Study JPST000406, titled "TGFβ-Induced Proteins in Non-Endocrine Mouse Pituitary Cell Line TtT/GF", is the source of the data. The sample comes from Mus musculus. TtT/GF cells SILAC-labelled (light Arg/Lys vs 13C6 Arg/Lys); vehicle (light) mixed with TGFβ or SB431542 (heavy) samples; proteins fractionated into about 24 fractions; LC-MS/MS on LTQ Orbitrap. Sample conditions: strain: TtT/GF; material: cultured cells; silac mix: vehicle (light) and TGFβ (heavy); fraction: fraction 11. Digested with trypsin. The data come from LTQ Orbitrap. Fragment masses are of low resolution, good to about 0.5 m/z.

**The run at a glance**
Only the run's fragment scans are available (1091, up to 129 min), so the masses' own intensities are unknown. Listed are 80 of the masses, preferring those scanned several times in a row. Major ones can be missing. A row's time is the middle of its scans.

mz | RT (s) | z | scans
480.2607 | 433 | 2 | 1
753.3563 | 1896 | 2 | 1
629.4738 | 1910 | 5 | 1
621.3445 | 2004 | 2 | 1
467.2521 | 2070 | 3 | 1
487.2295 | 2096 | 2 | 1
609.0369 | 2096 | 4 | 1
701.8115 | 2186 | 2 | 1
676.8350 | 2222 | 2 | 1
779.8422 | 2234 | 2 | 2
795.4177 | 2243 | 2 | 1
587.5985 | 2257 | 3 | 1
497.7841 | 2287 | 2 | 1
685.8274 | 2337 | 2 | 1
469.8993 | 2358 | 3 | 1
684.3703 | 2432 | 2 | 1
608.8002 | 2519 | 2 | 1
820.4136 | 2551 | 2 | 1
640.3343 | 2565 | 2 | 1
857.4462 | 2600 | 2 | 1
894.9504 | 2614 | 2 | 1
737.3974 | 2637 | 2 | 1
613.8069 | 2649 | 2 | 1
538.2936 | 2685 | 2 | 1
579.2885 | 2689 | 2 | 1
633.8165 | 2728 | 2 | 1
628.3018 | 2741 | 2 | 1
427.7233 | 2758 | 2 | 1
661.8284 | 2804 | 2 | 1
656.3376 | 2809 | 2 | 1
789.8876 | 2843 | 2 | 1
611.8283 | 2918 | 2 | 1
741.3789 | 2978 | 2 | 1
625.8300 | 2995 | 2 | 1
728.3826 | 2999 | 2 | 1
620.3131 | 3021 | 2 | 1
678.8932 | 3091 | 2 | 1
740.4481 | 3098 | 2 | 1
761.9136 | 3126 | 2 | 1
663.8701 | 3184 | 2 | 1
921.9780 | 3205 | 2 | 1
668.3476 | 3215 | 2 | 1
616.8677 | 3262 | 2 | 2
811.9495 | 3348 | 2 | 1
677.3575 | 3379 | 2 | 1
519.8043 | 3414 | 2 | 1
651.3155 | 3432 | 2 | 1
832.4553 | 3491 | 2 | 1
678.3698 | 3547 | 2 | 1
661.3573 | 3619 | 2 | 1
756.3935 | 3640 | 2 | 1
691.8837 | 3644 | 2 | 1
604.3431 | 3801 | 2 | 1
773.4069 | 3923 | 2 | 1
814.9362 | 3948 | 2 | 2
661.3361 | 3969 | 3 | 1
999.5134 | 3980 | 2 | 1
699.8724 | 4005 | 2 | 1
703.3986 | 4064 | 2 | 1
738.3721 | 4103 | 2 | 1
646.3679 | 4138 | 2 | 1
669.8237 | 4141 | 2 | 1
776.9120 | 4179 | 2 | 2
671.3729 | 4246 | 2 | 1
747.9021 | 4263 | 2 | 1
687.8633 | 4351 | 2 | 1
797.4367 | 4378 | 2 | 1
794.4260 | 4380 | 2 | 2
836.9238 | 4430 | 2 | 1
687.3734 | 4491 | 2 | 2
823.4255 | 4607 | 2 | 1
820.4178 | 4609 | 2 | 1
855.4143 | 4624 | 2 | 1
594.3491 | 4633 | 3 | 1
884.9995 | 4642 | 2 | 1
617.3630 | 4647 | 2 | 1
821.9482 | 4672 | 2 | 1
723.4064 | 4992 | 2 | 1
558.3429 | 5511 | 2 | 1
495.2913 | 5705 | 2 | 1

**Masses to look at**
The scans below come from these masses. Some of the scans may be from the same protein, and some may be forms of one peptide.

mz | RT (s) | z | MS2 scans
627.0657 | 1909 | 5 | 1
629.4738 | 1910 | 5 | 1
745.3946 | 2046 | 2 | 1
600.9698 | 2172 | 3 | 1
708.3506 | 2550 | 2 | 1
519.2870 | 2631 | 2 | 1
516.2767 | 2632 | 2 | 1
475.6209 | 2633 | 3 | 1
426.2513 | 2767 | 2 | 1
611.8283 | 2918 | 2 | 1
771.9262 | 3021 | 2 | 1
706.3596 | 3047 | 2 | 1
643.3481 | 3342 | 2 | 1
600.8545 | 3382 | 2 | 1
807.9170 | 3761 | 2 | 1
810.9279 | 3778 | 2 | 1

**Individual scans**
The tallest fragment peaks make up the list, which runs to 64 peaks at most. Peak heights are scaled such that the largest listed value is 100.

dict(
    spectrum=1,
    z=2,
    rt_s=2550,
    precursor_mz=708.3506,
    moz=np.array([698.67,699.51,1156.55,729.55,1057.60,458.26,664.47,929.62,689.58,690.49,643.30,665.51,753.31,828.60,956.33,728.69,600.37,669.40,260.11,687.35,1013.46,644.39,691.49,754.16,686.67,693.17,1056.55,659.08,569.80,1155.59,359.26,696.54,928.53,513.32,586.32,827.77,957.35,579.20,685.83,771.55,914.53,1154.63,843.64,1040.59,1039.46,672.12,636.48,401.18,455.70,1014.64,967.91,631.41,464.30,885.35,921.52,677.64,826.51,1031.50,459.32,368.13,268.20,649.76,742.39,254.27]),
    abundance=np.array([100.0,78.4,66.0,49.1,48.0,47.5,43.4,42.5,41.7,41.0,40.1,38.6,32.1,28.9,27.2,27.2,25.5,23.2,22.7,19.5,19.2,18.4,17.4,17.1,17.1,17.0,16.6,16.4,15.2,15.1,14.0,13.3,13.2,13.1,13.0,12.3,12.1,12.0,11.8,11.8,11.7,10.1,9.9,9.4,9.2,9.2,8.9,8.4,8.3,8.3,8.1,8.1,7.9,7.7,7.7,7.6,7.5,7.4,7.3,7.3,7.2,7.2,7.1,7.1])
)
Peptide: VC[Carbamidomethyl]VQTVESGAMTK[Label:13C(6)] (high, 99%)
Source protein: Isocitrate dehydrogenase [NADP], mitochondrial (Idh2, P54071)
Fragment matches: y11 = 1156.55 | y7 = 729.55 | y10 = 1057.60 | y9 = 929.62 | y8 = 828.60 | y6 = 600.37 | b6-18 = 669.40 | b2 = 260.11 | b6 = 687.35 | b10-18 = 1013.46 | y12^2+ = 659.08 | b3 = 359.26 | y5 = 513.32 | y11^2+ = 579.20 | y10-17 = 1040.59 | b10-18 isotope = 1014.64 | b8-18 = 885.35 | b10 = 1031.50 | y3-17 = 368.13 | y2 = 254.27

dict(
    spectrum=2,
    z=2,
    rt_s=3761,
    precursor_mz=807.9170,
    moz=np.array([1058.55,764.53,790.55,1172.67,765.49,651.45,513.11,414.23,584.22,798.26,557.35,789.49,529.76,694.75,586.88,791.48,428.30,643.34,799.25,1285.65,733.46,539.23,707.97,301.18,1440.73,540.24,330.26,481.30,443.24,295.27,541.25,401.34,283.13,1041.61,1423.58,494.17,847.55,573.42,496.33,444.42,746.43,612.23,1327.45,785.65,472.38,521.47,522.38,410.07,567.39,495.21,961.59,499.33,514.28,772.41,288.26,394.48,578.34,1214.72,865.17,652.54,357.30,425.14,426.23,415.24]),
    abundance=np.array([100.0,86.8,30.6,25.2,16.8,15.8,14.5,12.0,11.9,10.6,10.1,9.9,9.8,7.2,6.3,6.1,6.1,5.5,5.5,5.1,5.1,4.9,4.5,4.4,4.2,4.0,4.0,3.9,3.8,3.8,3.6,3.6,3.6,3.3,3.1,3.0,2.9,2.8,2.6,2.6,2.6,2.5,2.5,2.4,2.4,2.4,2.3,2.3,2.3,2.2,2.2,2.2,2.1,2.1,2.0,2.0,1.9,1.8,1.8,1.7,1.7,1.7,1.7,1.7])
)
Peptide: SLELNPNNC[Carbamidomethyl]TALLR (high, 99%)
Source protein: Protein SGT1 homolog (Sugt1, Q9CX34)
Fragment matches: y9 = 1058.55 | y13^2+ = 764.53 | y10 = 1172.67 | b5 = 557.35 | y9^2+ = 529.76 | y10^2+ = 586.88 | y11^2+ = 643.34 | y11 = 1285.65 | y6 = 733.46 | b5-18 = 539.23 | y12^2+ = 707.97 | b13 = 1440.73 | b3 = 330.26 | y8^2+ = 481.30 | b4 = 443.24 | y3 = 401.34 | y9-17 = 1041.61 | y7 = 847.55 | y5 = 573.42 | y4 = 472.38 | y8 = 961.59 | y2 = 288.26

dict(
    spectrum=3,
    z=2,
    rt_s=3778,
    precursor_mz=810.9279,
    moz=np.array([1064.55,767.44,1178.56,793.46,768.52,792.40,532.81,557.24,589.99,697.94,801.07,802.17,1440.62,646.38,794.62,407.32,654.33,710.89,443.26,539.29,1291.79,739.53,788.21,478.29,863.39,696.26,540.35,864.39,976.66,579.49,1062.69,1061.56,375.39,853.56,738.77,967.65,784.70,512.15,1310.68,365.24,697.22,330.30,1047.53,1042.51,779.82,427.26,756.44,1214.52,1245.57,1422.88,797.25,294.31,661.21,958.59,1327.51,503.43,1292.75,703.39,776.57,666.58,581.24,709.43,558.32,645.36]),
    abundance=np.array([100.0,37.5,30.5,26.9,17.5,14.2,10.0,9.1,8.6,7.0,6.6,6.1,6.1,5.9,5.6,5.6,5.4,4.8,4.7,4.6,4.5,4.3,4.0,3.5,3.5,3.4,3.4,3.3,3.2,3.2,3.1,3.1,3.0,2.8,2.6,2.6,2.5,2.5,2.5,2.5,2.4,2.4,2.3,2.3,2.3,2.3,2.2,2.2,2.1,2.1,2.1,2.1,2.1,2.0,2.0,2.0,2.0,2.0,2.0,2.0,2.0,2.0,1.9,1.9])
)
Compared with scan 2, the neutral mass is about 6.02 Da heavier. Shared peaks include that scan's b3, b4, b5 and b13. Shifted by that mass: that scan's y2 to 294.31, y3 to 407.32, y4 to 478.29, y5 to 579.49, y6 to 739.53.
Peptide: SLELNPNNC[Carbamidomethyl]TALLR[Label:13C(6)] (high, 99%)
Source protein: Protein SGT1 homolog (Sugt1, Q9CX34)
Fragment matches: y9 = 1064.55 | y13^2+ = 767.44 | y10 = 1178.56 | y9^2+ = 532.81 | b5 = 557.24 | y10^2+ = 589.99 | b13 = 1440.62 | y11^2+ = 646.38 | y3 = 407.32 | b6 = 654.33 | y12^2+ = 710.89 | b4 = 443.26 | b5-18 = 539.29 | y11 = 1291.79 | y6 = 739.53 | y4 = 478.29 | y5 = 579.49 | y7 = 853.56 | b12-17 = 1310.68 | b3 = 330.30 | y9-17 = 1047.53 | b9 = 1042.51 | y7^2+ = 427.26 | b11 = 1214.52 | y2 = 294.31 | b12 = 1327.51 | y11 isotope = 1292.75 | b5 isotope = 558.32

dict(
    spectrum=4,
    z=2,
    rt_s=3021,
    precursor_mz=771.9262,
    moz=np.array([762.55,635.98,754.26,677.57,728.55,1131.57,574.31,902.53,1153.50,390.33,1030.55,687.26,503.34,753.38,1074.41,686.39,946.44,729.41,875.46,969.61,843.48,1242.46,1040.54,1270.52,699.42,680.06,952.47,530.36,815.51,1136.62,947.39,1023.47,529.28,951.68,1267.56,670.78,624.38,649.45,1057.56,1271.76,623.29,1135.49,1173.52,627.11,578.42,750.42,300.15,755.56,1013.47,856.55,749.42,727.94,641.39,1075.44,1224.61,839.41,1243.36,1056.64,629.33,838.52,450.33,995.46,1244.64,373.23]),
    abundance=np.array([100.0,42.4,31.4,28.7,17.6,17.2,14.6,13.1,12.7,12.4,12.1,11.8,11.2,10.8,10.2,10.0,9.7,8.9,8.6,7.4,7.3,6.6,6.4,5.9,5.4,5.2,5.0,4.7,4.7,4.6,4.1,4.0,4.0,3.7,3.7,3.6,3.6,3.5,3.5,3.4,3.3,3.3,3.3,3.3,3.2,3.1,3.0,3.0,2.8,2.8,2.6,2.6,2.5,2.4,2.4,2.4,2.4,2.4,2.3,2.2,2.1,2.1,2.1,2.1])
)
Peptide: GELWLLLSGAINEK (low, 40%) / LRGEGAGSAVASRVGR (very low, 5%) / something else (low, 55%)
Another sequence also explains some of the peaks.
Source protein: TBC1 domain family member 9 (Tbc1d9, Q3UYK3), if the peptide is right
Fragment matches for the first candidate: prec-18^2+ = 762.55 | y5 = 574.31 | b11 = 1153.50 | y3 = 390.33 | y4 = 503.34 | b9 = 969.61 | b9-18 = 951.68 | y10 = 1057.56 | b3 = 300.15 | y3-17 = 373.23

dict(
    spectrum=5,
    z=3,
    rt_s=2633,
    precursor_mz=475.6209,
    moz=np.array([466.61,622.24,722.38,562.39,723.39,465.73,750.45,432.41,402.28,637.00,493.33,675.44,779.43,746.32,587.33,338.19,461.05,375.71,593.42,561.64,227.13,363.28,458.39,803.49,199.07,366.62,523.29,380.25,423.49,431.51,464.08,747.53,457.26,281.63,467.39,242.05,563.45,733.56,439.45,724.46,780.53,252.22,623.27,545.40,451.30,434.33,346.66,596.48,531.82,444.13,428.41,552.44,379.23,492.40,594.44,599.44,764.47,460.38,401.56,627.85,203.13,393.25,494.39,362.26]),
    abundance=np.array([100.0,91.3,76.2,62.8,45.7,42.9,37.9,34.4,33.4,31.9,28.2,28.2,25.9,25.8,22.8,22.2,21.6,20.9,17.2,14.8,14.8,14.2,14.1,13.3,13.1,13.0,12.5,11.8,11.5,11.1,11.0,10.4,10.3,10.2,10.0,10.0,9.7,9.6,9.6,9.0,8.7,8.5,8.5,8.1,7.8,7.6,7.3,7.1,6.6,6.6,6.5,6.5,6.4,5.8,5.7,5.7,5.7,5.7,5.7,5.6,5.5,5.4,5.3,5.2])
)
Peptide: K[Label:13C(6)]VEAQLQELQVK[Label:13C(6)] (high, 99%)
Source protein: Myosin-9 (Myh9, Q8VDD5)
Fragment matches: b8^2+ = 466.61 | y5 = 622.24 | b5 = 562.39 | y6 = 750.45 | y7^2+ = 432.41 | b7^2+ = 402.28 | b11^2+ = 637.00 | y4 = 493.33 | b6 = 675.44 | b10^2+ or y10-18^2+ = 587.33 | b6^2+ = 338.19 | y6^2+ = 375.71 | b3 = 363.28 | b7 = 803.49 | y3 = 380.25 | b5 isotope = 563.45 | y2 = 252.22 | y5 isotope = 623.27 | b4 = 434.33 | y10^2+ = 596.48 | y9^2+ = 531.82 | b11-18^2+ = 627.85 | b7-18^2+ = 393.25 | y4 isotope = 494.39 | y3-18 = 362.26

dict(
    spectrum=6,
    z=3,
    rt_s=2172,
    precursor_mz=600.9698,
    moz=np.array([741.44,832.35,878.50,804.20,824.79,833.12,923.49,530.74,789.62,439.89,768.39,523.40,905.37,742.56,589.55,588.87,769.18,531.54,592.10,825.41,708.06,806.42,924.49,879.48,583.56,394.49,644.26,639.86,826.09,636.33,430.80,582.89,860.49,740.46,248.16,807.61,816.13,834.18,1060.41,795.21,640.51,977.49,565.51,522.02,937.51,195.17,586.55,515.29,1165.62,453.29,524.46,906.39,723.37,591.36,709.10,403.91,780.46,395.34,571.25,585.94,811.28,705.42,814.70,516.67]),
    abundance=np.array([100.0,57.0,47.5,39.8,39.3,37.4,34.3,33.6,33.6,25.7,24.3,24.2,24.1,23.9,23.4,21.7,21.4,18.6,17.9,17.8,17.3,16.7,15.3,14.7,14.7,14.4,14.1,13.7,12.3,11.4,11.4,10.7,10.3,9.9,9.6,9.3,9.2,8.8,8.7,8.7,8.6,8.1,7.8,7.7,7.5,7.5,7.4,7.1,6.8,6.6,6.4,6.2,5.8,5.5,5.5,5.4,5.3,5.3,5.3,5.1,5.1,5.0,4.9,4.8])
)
Peptide: HGAGAEISTVHPEQYAK[Label:13C(6)] (high, 99%)
Source protein: Phosphatidylinositol 5-phosphate 4-kinase type-2 gamma (Pip4k2c, Q91XU3)
Fragment matches: y6 = 741.44 | y16^2+ = 832.35 | y7 = 878.50 | y15^2+ = 804.20 | b16^2+ = 824.79 | b10 = 923.49 | b11^2+ = 530.74 | b15^2+ = 789.62 | y7^2+ = 439.89 | y14^2+ = 768.39 | b6 = 523.40 | y6 isotope = 742.56 | b14^2+ = 708.06 | b9-18 = 806.42 | b10 isotope = 924.49 | y7 isotope = 879.48 | y10^2+ = 583.56 | y5 or b13^2+ = 644.26 | y11^2+ = 639.86 | b7 = 636.33 | y7-18 = 860.49 | b3-18 = 248.16 | b9-18 isotope = 807.61 | b16-18^2+ = 816.13 | y8 = 977.49 | b11-18^2+ = 522.02 | b2 = 195.17 | y4 = 515.29 | y10 = 1165.62 | b10-18^2+ = 453.29 | b6 isotope = 524.46 | b8 = 723.37 | b9-18^2+ = 403.91 | b15-18^2+ = 780.46 | b8-18 = 705.42

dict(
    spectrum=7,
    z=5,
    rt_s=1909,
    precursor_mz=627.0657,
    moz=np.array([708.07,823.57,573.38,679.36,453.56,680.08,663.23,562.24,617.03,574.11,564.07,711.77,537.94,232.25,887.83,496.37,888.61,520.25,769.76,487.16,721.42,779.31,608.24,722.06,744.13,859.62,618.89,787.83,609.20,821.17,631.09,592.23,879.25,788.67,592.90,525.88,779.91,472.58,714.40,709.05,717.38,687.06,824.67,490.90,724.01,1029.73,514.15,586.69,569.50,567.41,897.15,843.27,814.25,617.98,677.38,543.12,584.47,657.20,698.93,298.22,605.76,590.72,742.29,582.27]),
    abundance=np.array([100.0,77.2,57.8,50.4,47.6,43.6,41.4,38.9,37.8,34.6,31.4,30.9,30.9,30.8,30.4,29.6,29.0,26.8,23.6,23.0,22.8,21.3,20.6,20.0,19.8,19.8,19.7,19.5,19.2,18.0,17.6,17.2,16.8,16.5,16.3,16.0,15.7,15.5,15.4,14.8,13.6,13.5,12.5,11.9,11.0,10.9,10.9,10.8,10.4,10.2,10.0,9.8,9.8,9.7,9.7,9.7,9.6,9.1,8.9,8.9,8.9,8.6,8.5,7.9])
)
Peptide: C[Carbamidomethyl]EHSQALHC[Carbamidomethyl]HPEAC[Carbamidomethyl]GPDATC[Carbamidomethyl]VNRPDGR (high, 99%)
Source protein: Basement membrane-specific heparan sulfate proteoglycan core protein (Hspg2, E9PZ16)
Fragment matches: y13^2+ = 708.07 | y15^2+ = 823.57 | b14^3+ or y10^2+ = 573.38 | b11^2+ or y12^2+ = 679.36 | b17^3+ = 663.23 | b9^2+ = 562.24 | y9^2+ = 537.94 | y2 = 232.25 | y16^2+ or b15^2+ = 887.83 | b14^2+ = 859.62 | y14^2+ = 787.83 | b10^2+ or y11^2+ = 631.09 | y6 = 714.40 | b18^2+ = 1029.73 | b4 = 514.15 | y5-18 = 582.27

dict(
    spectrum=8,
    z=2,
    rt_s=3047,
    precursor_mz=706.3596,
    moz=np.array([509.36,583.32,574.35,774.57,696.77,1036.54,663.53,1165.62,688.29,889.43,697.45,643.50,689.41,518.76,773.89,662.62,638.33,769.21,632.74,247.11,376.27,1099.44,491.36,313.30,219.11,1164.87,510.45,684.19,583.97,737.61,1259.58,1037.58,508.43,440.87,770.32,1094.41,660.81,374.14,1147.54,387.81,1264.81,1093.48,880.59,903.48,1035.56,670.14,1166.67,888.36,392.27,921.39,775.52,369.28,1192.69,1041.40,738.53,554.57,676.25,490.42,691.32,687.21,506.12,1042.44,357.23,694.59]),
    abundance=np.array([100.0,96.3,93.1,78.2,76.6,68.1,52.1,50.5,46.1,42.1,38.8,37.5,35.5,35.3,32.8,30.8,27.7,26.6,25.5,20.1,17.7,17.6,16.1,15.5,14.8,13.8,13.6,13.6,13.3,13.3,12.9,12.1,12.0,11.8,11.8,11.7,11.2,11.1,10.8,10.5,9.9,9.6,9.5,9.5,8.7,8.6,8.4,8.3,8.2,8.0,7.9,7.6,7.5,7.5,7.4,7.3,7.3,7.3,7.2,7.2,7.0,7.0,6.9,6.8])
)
Peptide: FVEFDMK[Label:13C(6)]PVC[Carbamidomethyl]K[Label:13C(6)] (high, 99%)
Source protein: LIM and senescent cell antigen-like-containing domain protein 1 (Lims1, Q99JW4) (or a close relative)
Fragment matches: y4 = 509.36 | y9^2+ = 583.32 | y6 = 774.57 | y8 = 1036.54 | y9 = 1165.62 | y7 = 889.43 | prec-18^2+ = 697.45 | y5 = 643.50 | y8^2+ = 518.76 | b5 = 638.33 | b6 = 769.21 | b2 = 247.11 | b3 = 376.27 | b9 = 1099.44 | y4-18 = 491.36 | y2 = 313.30 | a2 = 219.11 | y4 isotope = 510.45 | b10 = 1259.58 | y8 isotope = 1037.58 | b6 isotope = 770.32 | y9-18 = 1147.54 | y6^2+ = 387.81 | y10 = 1264.81 | b7 = 903.48 | y9 isotope = 1166.67 | y6 isotope = 775.52

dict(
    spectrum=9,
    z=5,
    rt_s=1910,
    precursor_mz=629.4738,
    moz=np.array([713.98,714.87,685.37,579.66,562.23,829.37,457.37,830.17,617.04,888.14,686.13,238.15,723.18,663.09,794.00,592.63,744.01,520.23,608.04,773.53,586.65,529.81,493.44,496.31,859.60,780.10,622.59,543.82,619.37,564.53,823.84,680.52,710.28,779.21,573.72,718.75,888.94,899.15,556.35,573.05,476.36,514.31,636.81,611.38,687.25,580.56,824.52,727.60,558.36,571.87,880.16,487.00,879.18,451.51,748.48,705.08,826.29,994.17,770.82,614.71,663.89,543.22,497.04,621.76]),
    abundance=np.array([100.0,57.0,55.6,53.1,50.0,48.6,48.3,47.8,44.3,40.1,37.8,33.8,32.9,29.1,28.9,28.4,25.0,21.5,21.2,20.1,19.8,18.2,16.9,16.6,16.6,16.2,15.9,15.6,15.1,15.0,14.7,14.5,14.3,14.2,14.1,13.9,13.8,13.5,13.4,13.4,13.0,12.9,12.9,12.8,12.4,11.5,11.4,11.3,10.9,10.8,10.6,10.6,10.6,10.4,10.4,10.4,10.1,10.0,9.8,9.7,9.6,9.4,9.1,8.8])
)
Relative to scan 7, the neutral mass is about 12.04 Da heavier. The peaks in common include that scan's b4, b9^2+ and b14^2+. Shifted by that mass, divided by the ion's charge: that scan's y13^2+ to 713.98, y14^2+ to 794.00, y15^2+ to 829.37.
Peptide: C[Carbamidomethyl]EHSQALHC[Carbamidomethyl]HPEAC[Carbamidomethyl]GPDATC[Carbamidomethyl]VNR[Label:13C(6)]PDGR[Label:13C(6)] (high, 99%)
Source protein: Basement membrane-specific heparan sulfate proteoglycan core protein (Hspg2, E9PZ16)
Fragment matches: y13^2+ = 713.98 | y12^2+ or a6 = 685.37 | b9^2+ = 562.23 | y15^2+ = 829.37 | b15^2+ = 888.14 | y2 = 238.15 | y14^2+ = 794.00 | b12^2+ = 744.01 | y8^2+ = 493.44 | b14^2+ = 859.60 | b4 = 514.31 | b7 = 826.29 | b17^2+ = 994.17

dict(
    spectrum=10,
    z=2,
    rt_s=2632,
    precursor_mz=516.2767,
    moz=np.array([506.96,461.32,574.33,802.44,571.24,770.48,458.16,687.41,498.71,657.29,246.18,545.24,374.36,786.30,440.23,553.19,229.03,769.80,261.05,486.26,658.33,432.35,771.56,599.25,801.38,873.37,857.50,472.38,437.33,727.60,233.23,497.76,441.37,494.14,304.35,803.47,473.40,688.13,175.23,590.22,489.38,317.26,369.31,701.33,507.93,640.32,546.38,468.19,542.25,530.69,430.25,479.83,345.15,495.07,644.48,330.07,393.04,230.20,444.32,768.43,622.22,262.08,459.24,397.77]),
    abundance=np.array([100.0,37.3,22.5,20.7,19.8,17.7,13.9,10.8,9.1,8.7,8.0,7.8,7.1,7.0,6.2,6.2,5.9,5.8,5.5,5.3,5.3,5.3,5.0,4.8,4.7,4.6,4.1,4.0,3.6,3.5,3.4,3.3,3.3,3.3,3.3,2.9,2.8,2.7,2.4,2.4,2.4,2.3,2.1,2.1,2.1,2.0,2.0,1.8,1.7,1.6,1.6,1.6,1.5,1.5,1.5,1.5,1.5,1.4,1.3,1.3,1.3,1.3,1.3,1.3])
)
Peptide: SAADLISQAR (high, 99%)
Source protein: Dihydropyrimidinase-related protein 3 (Dpysl3, Q62188)
Fragment matches: prec-18^2+ = 506.96 | y4 = 461.32 | y5 = 574.33 | y7 = 802.44 | b6 = 571.24 | b5 = 458.16 | y6 = 687.41 | y2 = 246.18 | y3 = 374.36 | b8 = 786.30 | b5-18 = 440.23 | y2-17 = 229.03 | b7 = 658.33 | b9 = 857.50 | y8^2+ = 437.33 | y7 isotope = 803.47 | y1 = 175.23 | b7-18 = 640.32 | b5 isotope = 459.24

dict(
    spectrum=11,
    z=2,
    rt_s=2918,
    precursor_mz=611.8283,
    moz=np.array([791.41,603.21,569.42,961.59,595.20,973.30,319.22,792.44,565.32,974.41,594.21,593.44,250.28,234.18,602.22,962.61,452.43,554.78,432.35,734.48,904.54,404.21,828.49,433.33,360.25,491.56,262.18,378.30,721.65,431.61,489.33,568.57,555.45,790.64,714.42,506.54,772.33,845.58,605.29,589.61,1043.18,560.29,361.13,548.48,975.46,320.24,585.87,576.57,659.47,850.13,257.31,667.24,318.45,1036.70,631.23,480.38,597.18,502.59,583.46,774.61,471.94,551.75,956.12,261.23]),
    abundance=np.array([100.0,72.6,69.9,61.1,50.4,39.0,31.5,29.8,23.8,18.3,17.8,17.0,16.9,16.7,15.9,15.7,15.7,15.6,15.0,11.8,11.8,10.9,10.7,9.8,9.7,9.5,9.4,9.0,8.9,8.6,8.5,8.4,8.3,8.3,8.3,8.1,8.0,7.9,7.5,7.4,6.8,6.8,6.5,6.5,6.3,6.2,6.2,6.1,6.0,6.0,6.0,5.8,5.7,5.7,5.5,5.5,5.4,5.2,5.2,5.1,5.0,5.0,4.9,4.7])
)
Peptide: NFVKGSTEKGR (fairly high, 95%)
Source protein: Chromatin assembly factor 1 subunit A (Chaf1a, Q9QWF0)
Fragment matches: prec-18^2+ = 603.21 | y9 = 961.59 | a2 = 234.18 | y9 isotope = 962.61 | y10^2+ = 554.78 | y7 or b7 = 734.48 | y3 = 360.25 | b2 = 262.18 | y4 or b4 = 489.33 | y6-18 = 659.47

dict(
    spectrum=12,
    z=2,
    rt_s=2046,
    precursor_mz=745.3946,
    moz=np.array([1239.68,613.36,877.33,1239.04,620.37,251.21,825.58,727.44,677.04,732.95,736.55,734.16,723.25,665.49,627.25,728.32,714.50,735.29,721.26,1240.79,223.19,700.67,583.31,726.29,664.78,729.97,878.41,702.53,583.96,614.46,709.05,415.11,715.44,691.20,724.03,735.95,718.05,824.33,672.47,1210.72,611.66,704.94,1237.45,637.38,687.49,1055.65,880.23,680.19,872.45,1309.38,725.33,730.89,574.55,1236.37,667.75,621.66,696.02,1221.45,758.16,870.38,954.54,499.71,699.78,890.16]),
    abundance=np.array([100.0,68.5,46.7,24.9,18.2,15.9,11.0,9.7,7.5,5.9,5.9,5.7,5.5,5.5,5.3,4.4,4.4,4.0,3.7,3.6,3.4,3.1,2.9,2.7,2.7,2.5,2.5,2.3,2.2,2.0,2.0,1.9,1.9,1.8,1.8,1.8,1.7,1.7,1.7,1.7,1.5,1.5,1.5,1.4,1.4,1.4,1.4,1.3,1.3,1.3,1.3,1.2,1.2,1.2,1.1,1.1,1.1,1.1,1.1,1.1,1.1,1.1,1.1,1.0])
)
Peptide: HLPSTEPDPHVVR[Label:13C(6)] (high, 99%)
Source protein: Heterogeneous nuclear ribonucleoprotein U-like protein 1 (Hnrnpul1, Q8VDM6)
Fragment matches: y11 = 1239.68 | y5 = 613.36 | b8 = 877.33 | y11^2+ = 620.37 | b2 = 251.21 | y7 = 825.58 | y12^2+ = 677.04 | prec-18^2+ = 736.55 | b6 = 665.49 | y11 isotope = 1240.79 | a2 = 223.19 | b8 isotope = 878.41 | y5 isotope = 614.46

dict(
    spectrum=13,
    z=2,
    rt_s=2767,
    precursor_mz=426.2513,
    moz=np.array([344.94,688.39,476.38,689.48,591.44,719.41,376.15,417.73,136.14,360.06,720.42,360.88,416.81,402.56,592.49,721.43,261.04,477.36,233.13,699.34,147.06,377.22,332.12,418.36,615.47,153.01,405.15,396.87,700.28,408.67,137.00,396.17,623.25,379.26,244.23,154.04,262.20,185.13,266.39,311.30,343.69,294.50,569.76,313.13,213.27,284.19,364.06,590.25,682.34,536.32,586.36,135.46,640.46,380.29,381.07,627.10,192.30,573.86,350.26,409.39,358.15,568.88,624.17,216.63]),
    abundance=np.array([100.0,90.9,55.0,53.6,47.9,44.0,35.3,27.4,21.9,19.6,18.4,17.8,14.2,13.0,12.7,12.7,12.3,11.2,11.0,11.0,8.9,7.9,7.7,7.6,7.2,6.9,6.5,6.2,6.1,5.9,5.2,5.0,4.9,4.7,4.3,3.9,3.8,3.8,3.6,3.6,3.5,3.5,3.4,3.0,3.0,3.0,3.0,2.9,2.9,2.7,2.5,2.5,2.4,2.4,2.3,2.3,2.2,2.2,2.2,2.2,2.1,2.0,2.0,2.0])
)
Peptide: YPDPLIK[Label:13C(6)] (high, 99%)
Source protein: Small ribosomal subunit protein eS4 (Rps4x, P62702)
Fragment matches: y6^2+ = 344.94 | y6 = 688.39 | y4 = 476.38 | y6 isotope = 689.48 | y5 = 591.44 | b3 = 376.15 | y5 isotope = 592.49 | b2 = 261.04 | y4 isotope = 477.36 | a2 = 233.13 | b6 = 699.34 | b3 isotope = 377.22 | b6 isotope = 700.28 | y3 = 379.26 | b5 = 586.36 | b3-18 = 358.15

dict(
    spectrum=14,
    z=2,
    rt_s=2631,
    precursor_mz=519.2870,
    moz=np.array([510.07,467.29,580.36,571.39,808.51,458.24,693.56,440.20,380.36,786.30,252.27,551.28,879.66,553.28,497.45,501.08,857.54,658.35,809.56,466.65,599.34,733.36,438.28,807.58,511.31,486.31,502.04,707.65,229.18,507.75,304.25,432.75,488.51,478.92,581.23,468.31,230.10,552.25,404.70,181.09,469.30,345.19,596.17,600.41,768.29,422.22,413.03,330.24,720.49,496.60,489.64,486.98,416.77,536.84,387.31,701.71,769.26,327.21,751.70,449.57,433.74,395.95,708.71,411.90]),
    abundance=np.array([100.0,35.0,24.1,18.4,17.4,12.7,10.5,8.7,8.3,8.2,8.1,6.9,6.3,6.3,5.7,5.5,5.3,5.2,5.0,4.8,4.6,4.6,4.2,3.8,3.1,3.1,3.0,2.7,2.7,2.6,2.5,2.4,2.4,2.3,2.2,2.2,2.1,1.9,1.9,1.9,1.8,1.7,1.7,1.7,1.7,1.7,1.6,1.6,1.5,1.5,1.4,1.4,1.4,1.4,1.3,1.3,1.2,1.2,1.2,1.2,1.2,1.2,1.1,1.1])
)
Compared with scan 10, this peptide measures about 6.02 Da heavier. The peaks in common include scan 10's b5, b6, b7, b8 and b9. Moved by the same mass: that scan's y2 to 252.27, y3 to 380.36, y4 to 467.29, y5 to 580.36, y6 to 693.56.
Peptide: SAADLISQAR[Label:13C(6)] (high, 99%)
Source protein: Dihydropyrimidinase-related protein 3 (Dpysl3, Q62188)
Fragment matches: prec-18^2+ = 510.07 | y4 = 467.29 | y5 = 580.36 | b6 = 571.39 | y7 = 808.51 | b5 = 458.24 | y6 = 693.56 | b5-18 or y8^2+ = 440.20 | y3 = 380.36 | b8 = 786.30 | y2 = 252.27 | y8 = 879.66 | b6-18 = 553.28 | b9 = 857.54 | b7 = 658.35 | y7 isotope = 809.56 | y5 isotope = 581.23 | y4 isotope = 468.31

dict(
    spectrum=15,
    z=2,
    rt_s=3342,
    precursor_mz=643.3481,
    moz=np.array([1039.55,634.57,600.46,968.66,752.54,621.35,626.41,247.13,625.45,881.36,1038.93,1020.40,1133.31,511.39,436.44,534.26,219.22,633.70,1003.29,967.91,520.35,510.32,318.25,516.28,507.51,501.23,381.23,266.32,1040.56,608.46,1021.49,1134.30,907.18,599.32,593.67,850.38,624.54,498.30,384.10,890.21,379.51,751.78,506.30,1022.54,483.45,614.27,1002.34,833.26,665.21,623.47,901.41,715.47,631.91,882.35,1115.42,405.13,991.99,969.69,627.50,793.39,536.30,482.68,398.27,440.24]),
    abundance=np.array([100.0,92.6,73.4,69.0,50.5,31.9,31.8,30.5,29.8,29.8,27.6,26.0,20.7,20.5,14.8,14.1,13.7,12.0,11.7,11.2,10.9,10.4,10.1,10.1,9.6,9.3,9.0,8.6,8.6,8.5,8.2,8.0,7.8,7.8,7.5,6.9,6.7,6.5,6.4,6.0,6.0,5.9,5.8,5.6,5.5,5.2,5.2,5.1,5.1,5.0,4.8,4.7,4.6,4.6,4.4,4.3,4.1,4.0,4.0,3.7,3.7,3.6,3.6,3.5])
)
Peptide: VFASEMNAGIIK[Label:13C(6)] (high, 99%)
Source protein: Leucine--tRNA ligase, cytoplasmic (Lars1, Q8BMJ2)
Fragment matches: y10 = 1039.55 | prec-18^2+ = 634.57 | y9 = 968.66 | y7 = 752.54 | y6 = 621.35 | b2 = 247.13 | y8 = 881.36 | b10 = 1020.40 | y10-18^2+ = 511.39 | y4 = 436.44 | b5 = 534.26 | a2 = 219.22 | y10^2+ = 520.35 | b3 = 318.25 | b5-18 = 516.28 | y5 = 507.51 | y2 = 266.32 | y10 isotope = 1040.56 | b10 isotope = 1021.49 | b8 = 850.38 | a5 = 506.30 | b10-18 = 1002.34 | b8-17 = 833.26 | b6 = 665.21 | y8 isotope = 882.35 | b11-18 = 1115.42 | b4 = 405.13 | y9 isotope = 969.69

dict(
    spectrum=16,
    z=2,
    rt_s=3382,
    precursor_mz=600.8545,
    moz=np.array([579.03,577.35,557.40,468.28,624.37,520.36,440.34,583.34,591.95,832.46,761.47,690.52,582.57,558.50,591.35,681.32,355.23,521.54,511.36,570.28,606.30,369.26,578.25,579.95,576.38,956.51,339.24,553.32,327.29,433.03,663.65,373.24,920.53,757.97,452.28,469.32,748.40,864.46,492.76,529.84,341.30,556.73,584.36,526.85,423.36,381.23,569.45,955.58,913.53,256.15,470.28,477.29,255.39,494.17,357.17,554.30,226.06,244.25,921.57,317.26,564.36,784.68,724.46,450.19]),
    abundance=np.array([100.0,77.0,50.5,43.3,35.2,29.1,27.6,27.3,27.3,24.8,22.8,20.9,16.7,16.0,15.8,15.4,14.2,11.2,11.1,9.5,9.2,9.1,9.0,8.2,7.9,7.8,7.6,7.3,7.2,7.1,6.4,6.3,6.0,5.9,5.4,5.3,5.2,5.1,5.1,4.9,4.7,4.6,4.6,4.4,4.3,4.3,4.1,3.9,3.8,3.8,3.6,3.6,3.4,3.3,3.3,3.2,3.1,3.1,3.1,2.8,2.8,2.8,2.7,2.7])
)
Peptide: SPAIAALGPIER[Label:13C(6)] (high, 99%)
Source protein: Mitochondrial-processing peptidase subunit beta (Pmpcb, Q9CXT8)
Fragment matches: y5 = 577.35 | y11^2+ = 557.40 | b7 = 624.37 | y4 = 520.36 | b5 = 440.34 | prec-18^2+ = 591.95 | y8 = 832.46 | y7 = 761.47 | y6 = 690.52 | b8 = 681.32 | y4 isotope = 521.54 | b6 = 511.36 | b7-18 = 606.30 | b4 = 369.26 | y5 isotope = 578.25 | a4 = 341.30 | y3 = 423.36 | y7^2+ = 381.23 | b3 = 256.15

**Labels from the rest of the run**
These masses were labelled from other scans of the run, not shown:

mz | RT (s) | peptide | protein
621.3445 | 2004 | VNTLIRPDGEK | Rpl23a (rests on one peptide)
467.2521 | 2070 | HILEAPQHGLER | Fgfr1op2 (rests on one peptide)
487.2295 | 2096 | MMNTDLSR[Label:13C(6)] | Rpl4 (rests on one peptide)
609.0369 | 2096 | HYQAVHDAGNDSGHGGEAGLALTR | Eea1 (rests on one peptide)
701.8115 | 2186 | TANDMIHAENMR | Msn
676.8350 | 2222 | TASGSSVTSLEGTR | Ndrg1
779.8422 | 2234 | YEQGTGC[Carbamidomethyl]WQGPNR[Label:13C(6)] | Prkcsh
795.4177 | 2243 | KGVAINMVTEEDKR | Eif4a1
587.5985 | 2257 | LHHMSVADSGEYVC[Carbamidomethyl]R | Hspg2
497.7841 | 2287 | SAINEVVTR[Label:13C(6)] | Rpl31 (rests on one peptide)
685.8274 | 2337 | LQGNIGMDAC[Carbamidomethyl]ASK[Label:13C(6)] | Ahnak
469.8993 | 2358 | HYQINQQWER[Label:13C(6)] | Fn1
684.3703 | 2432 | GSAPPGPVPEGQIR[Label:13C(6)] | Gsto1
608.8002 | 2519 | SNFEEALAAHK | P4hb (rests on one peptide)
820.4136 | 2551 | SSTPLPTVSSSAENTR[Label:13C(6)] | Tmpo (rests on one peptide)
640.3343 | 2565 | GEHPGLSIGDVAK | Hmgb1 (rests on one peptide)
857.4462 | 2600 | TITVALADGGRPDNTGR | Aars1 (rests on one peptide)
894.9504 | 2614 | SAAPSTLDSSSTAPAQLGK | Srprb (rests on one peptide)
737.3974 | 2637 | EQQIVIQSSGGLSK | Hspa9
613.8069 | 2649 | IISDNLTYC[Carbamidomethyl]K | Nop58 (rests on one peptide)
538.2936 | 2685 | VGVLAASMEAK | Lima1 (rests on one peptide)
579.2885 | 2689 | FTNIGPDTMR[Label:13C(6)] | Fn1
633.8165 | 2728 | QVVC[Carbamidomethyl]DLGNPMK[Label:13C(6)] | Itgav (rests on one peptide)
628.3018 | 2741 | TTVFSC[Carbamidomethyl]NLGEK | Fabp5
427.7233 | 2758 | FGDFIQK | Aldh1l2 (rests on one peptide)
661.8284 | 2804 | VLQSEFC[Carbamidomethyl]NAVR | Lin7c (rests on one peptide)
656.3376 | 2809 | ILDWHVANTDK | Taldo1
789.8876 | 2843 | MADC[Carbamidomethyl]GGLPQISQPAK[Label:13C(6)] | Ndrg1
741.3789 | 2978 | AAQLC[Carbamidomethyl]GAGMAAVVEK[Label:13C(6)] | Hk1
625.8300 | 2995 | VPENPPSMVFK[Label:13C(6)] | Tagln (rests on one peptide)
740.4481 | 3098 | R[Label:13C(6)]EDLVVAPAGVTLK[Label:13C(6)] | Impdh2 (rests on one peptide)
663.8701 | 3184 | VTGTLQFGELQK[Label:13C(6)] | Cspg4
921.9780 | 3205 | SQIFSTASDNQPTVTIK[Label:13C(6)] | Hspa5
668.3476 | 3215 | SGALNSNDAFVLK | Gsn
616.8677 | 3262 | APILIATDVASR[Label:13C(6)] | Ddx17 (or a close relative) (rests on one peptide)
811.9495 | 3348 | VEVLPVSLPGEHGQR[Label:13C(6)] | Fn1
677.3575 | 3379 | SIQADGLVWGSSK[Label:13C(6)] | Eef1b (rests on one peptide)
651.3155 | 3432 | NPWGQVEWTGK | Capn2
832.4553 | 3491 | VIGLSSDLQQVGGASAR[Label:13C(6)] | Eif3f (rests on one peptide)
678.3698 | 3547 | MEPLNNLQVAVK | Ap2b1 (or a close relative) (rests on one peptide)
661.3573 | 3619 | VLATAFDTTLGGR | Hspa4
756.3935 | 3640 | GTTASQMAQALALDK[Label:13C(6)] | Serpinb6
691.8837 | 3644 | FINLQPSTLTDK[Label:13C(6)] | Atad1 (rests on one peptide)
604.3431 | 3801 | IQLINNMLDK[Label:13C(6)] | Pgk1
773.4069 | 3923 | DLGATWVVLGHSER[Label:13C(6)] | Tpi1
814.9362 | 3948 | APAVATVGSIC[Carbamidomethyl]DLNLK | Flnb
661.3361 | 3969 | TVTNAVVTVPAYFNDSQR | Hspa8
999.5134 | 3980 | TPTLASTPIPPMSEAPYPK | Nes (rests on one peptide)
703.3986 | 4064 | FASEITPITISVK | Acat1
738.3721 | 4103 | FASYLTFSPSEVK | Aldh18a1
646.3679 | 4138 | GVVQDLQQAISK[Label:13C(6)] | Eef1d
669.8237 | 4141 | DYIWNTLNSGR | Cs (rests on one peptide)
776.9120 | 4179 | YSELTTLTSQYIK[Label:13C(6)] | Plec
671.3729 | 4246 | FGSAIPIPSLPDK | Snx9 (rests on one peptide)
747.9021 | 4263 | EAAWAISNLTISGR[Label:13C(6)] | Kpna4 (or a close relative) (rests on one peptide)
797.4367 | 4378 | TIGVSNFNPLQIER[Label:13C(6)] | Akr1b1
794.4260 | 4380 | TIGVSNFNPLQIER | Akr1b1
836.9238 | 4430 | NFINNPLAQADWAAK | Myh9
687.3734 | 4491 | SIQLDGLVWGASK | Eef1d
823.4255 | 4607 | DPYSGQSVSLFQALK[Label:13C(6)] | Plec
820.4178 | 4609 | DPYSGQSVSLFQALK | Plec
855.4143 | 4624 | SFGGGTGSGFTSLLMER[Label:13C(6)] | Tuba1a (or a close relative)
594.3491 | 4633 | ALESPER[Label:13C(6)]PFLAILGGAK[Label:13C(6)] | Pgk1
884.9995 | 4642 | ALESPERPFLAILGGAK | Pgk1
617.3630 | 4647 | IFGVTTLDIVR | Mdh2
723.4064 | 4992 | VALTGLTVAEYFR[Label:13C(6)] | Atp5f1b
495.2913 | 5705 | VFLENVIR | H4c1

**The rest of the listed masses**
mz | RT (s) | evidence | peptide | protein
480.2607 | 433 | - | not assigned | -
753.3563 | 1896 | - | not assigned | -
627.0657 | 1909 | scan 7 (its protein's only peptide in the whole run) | C[Carbamidomethyl]EHSQALHC[Carbamidomethyl]HPEAC[Carbamidomethyl]GPDATC[Carbamidomethyl]VNRPDGR | Hspg2 (rests on one peptide)
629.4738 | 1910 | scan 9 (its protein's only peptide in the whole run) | C[Carbamidomethyl]EHSQALHC[Carbamidomethyl]HPEAC[Carbamidomethyl]GPDATC[Carbamidomethyl]VNR[Label:13C(6)]PDGR[Label:13C(6)] | Hspg2 (rests on one peptide)
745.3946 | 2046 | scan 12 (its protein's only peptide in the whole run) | HLPSTEPDPHVVR[Label:13C(6)] | Hnrnpul1 (rests on one peptide)
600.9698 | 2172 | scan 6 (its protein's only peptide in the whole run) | HGAGAEISTVHPEQYAK[Label:13C(6)] | Pip4k2c (rests on one peptide)
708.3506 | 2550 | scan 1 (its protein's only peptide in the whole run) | VC[Carbamidomethyl]VQTVESGAMTK[Label:13C(6)] | Idh2 (rests on one peptide)
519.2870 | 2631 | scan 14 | SAADLISQAR[Label:13C(6)] | Dpysl3
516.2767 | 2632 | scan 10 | SAADLISQAR | Dpysl3
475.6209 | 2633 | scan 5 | K[Label:13C(6)]VEAQLQELQVK[Label:13C(6)] | Myh9
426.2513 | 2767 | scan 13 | YPDPLIK[Label:13C(6)] | Rps4x
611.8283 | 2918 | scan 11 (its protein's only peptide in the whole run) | NFVKGSTEKGR | Chaf1a (rests on one peptide)
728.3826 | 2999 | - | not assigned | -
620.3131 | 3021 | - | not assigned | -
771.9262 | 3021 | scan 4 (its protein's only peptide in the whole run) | GELWLLLSGAINEK (only a guess) | Tbc1d9, if the peptide is right (rests on one peptide)
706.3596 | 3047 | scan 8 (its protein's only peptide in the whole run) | FVEFDMK[Label:13C(6)]PVC[Carbamidomethyl]K[Label:13C(6)] | Lims1 (or a close relative) (rests on one peptide)
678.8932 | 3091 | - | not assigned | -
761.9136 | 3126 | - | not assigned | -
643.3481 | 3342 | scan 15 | VFASEMNAGIIK[Label:13C(6)] | Lars1
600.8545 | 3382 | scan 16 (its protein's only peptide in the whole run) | SPAIAALGPIER[Label:13C(6)] | Pmpcb (rests on one peptide)
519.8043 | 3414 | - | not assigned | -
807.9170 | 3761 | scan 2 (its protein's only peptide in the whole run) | SLELNPNNC[Carbamidomethyl]TALLR | Sugt1 (rests on one peptide)
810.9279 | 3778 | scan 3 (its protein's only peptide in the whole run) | SLELNPNNC[Carbamidomethyl]TALLR[Label:13C(6)] | Sugt1 (rests on one peptide)
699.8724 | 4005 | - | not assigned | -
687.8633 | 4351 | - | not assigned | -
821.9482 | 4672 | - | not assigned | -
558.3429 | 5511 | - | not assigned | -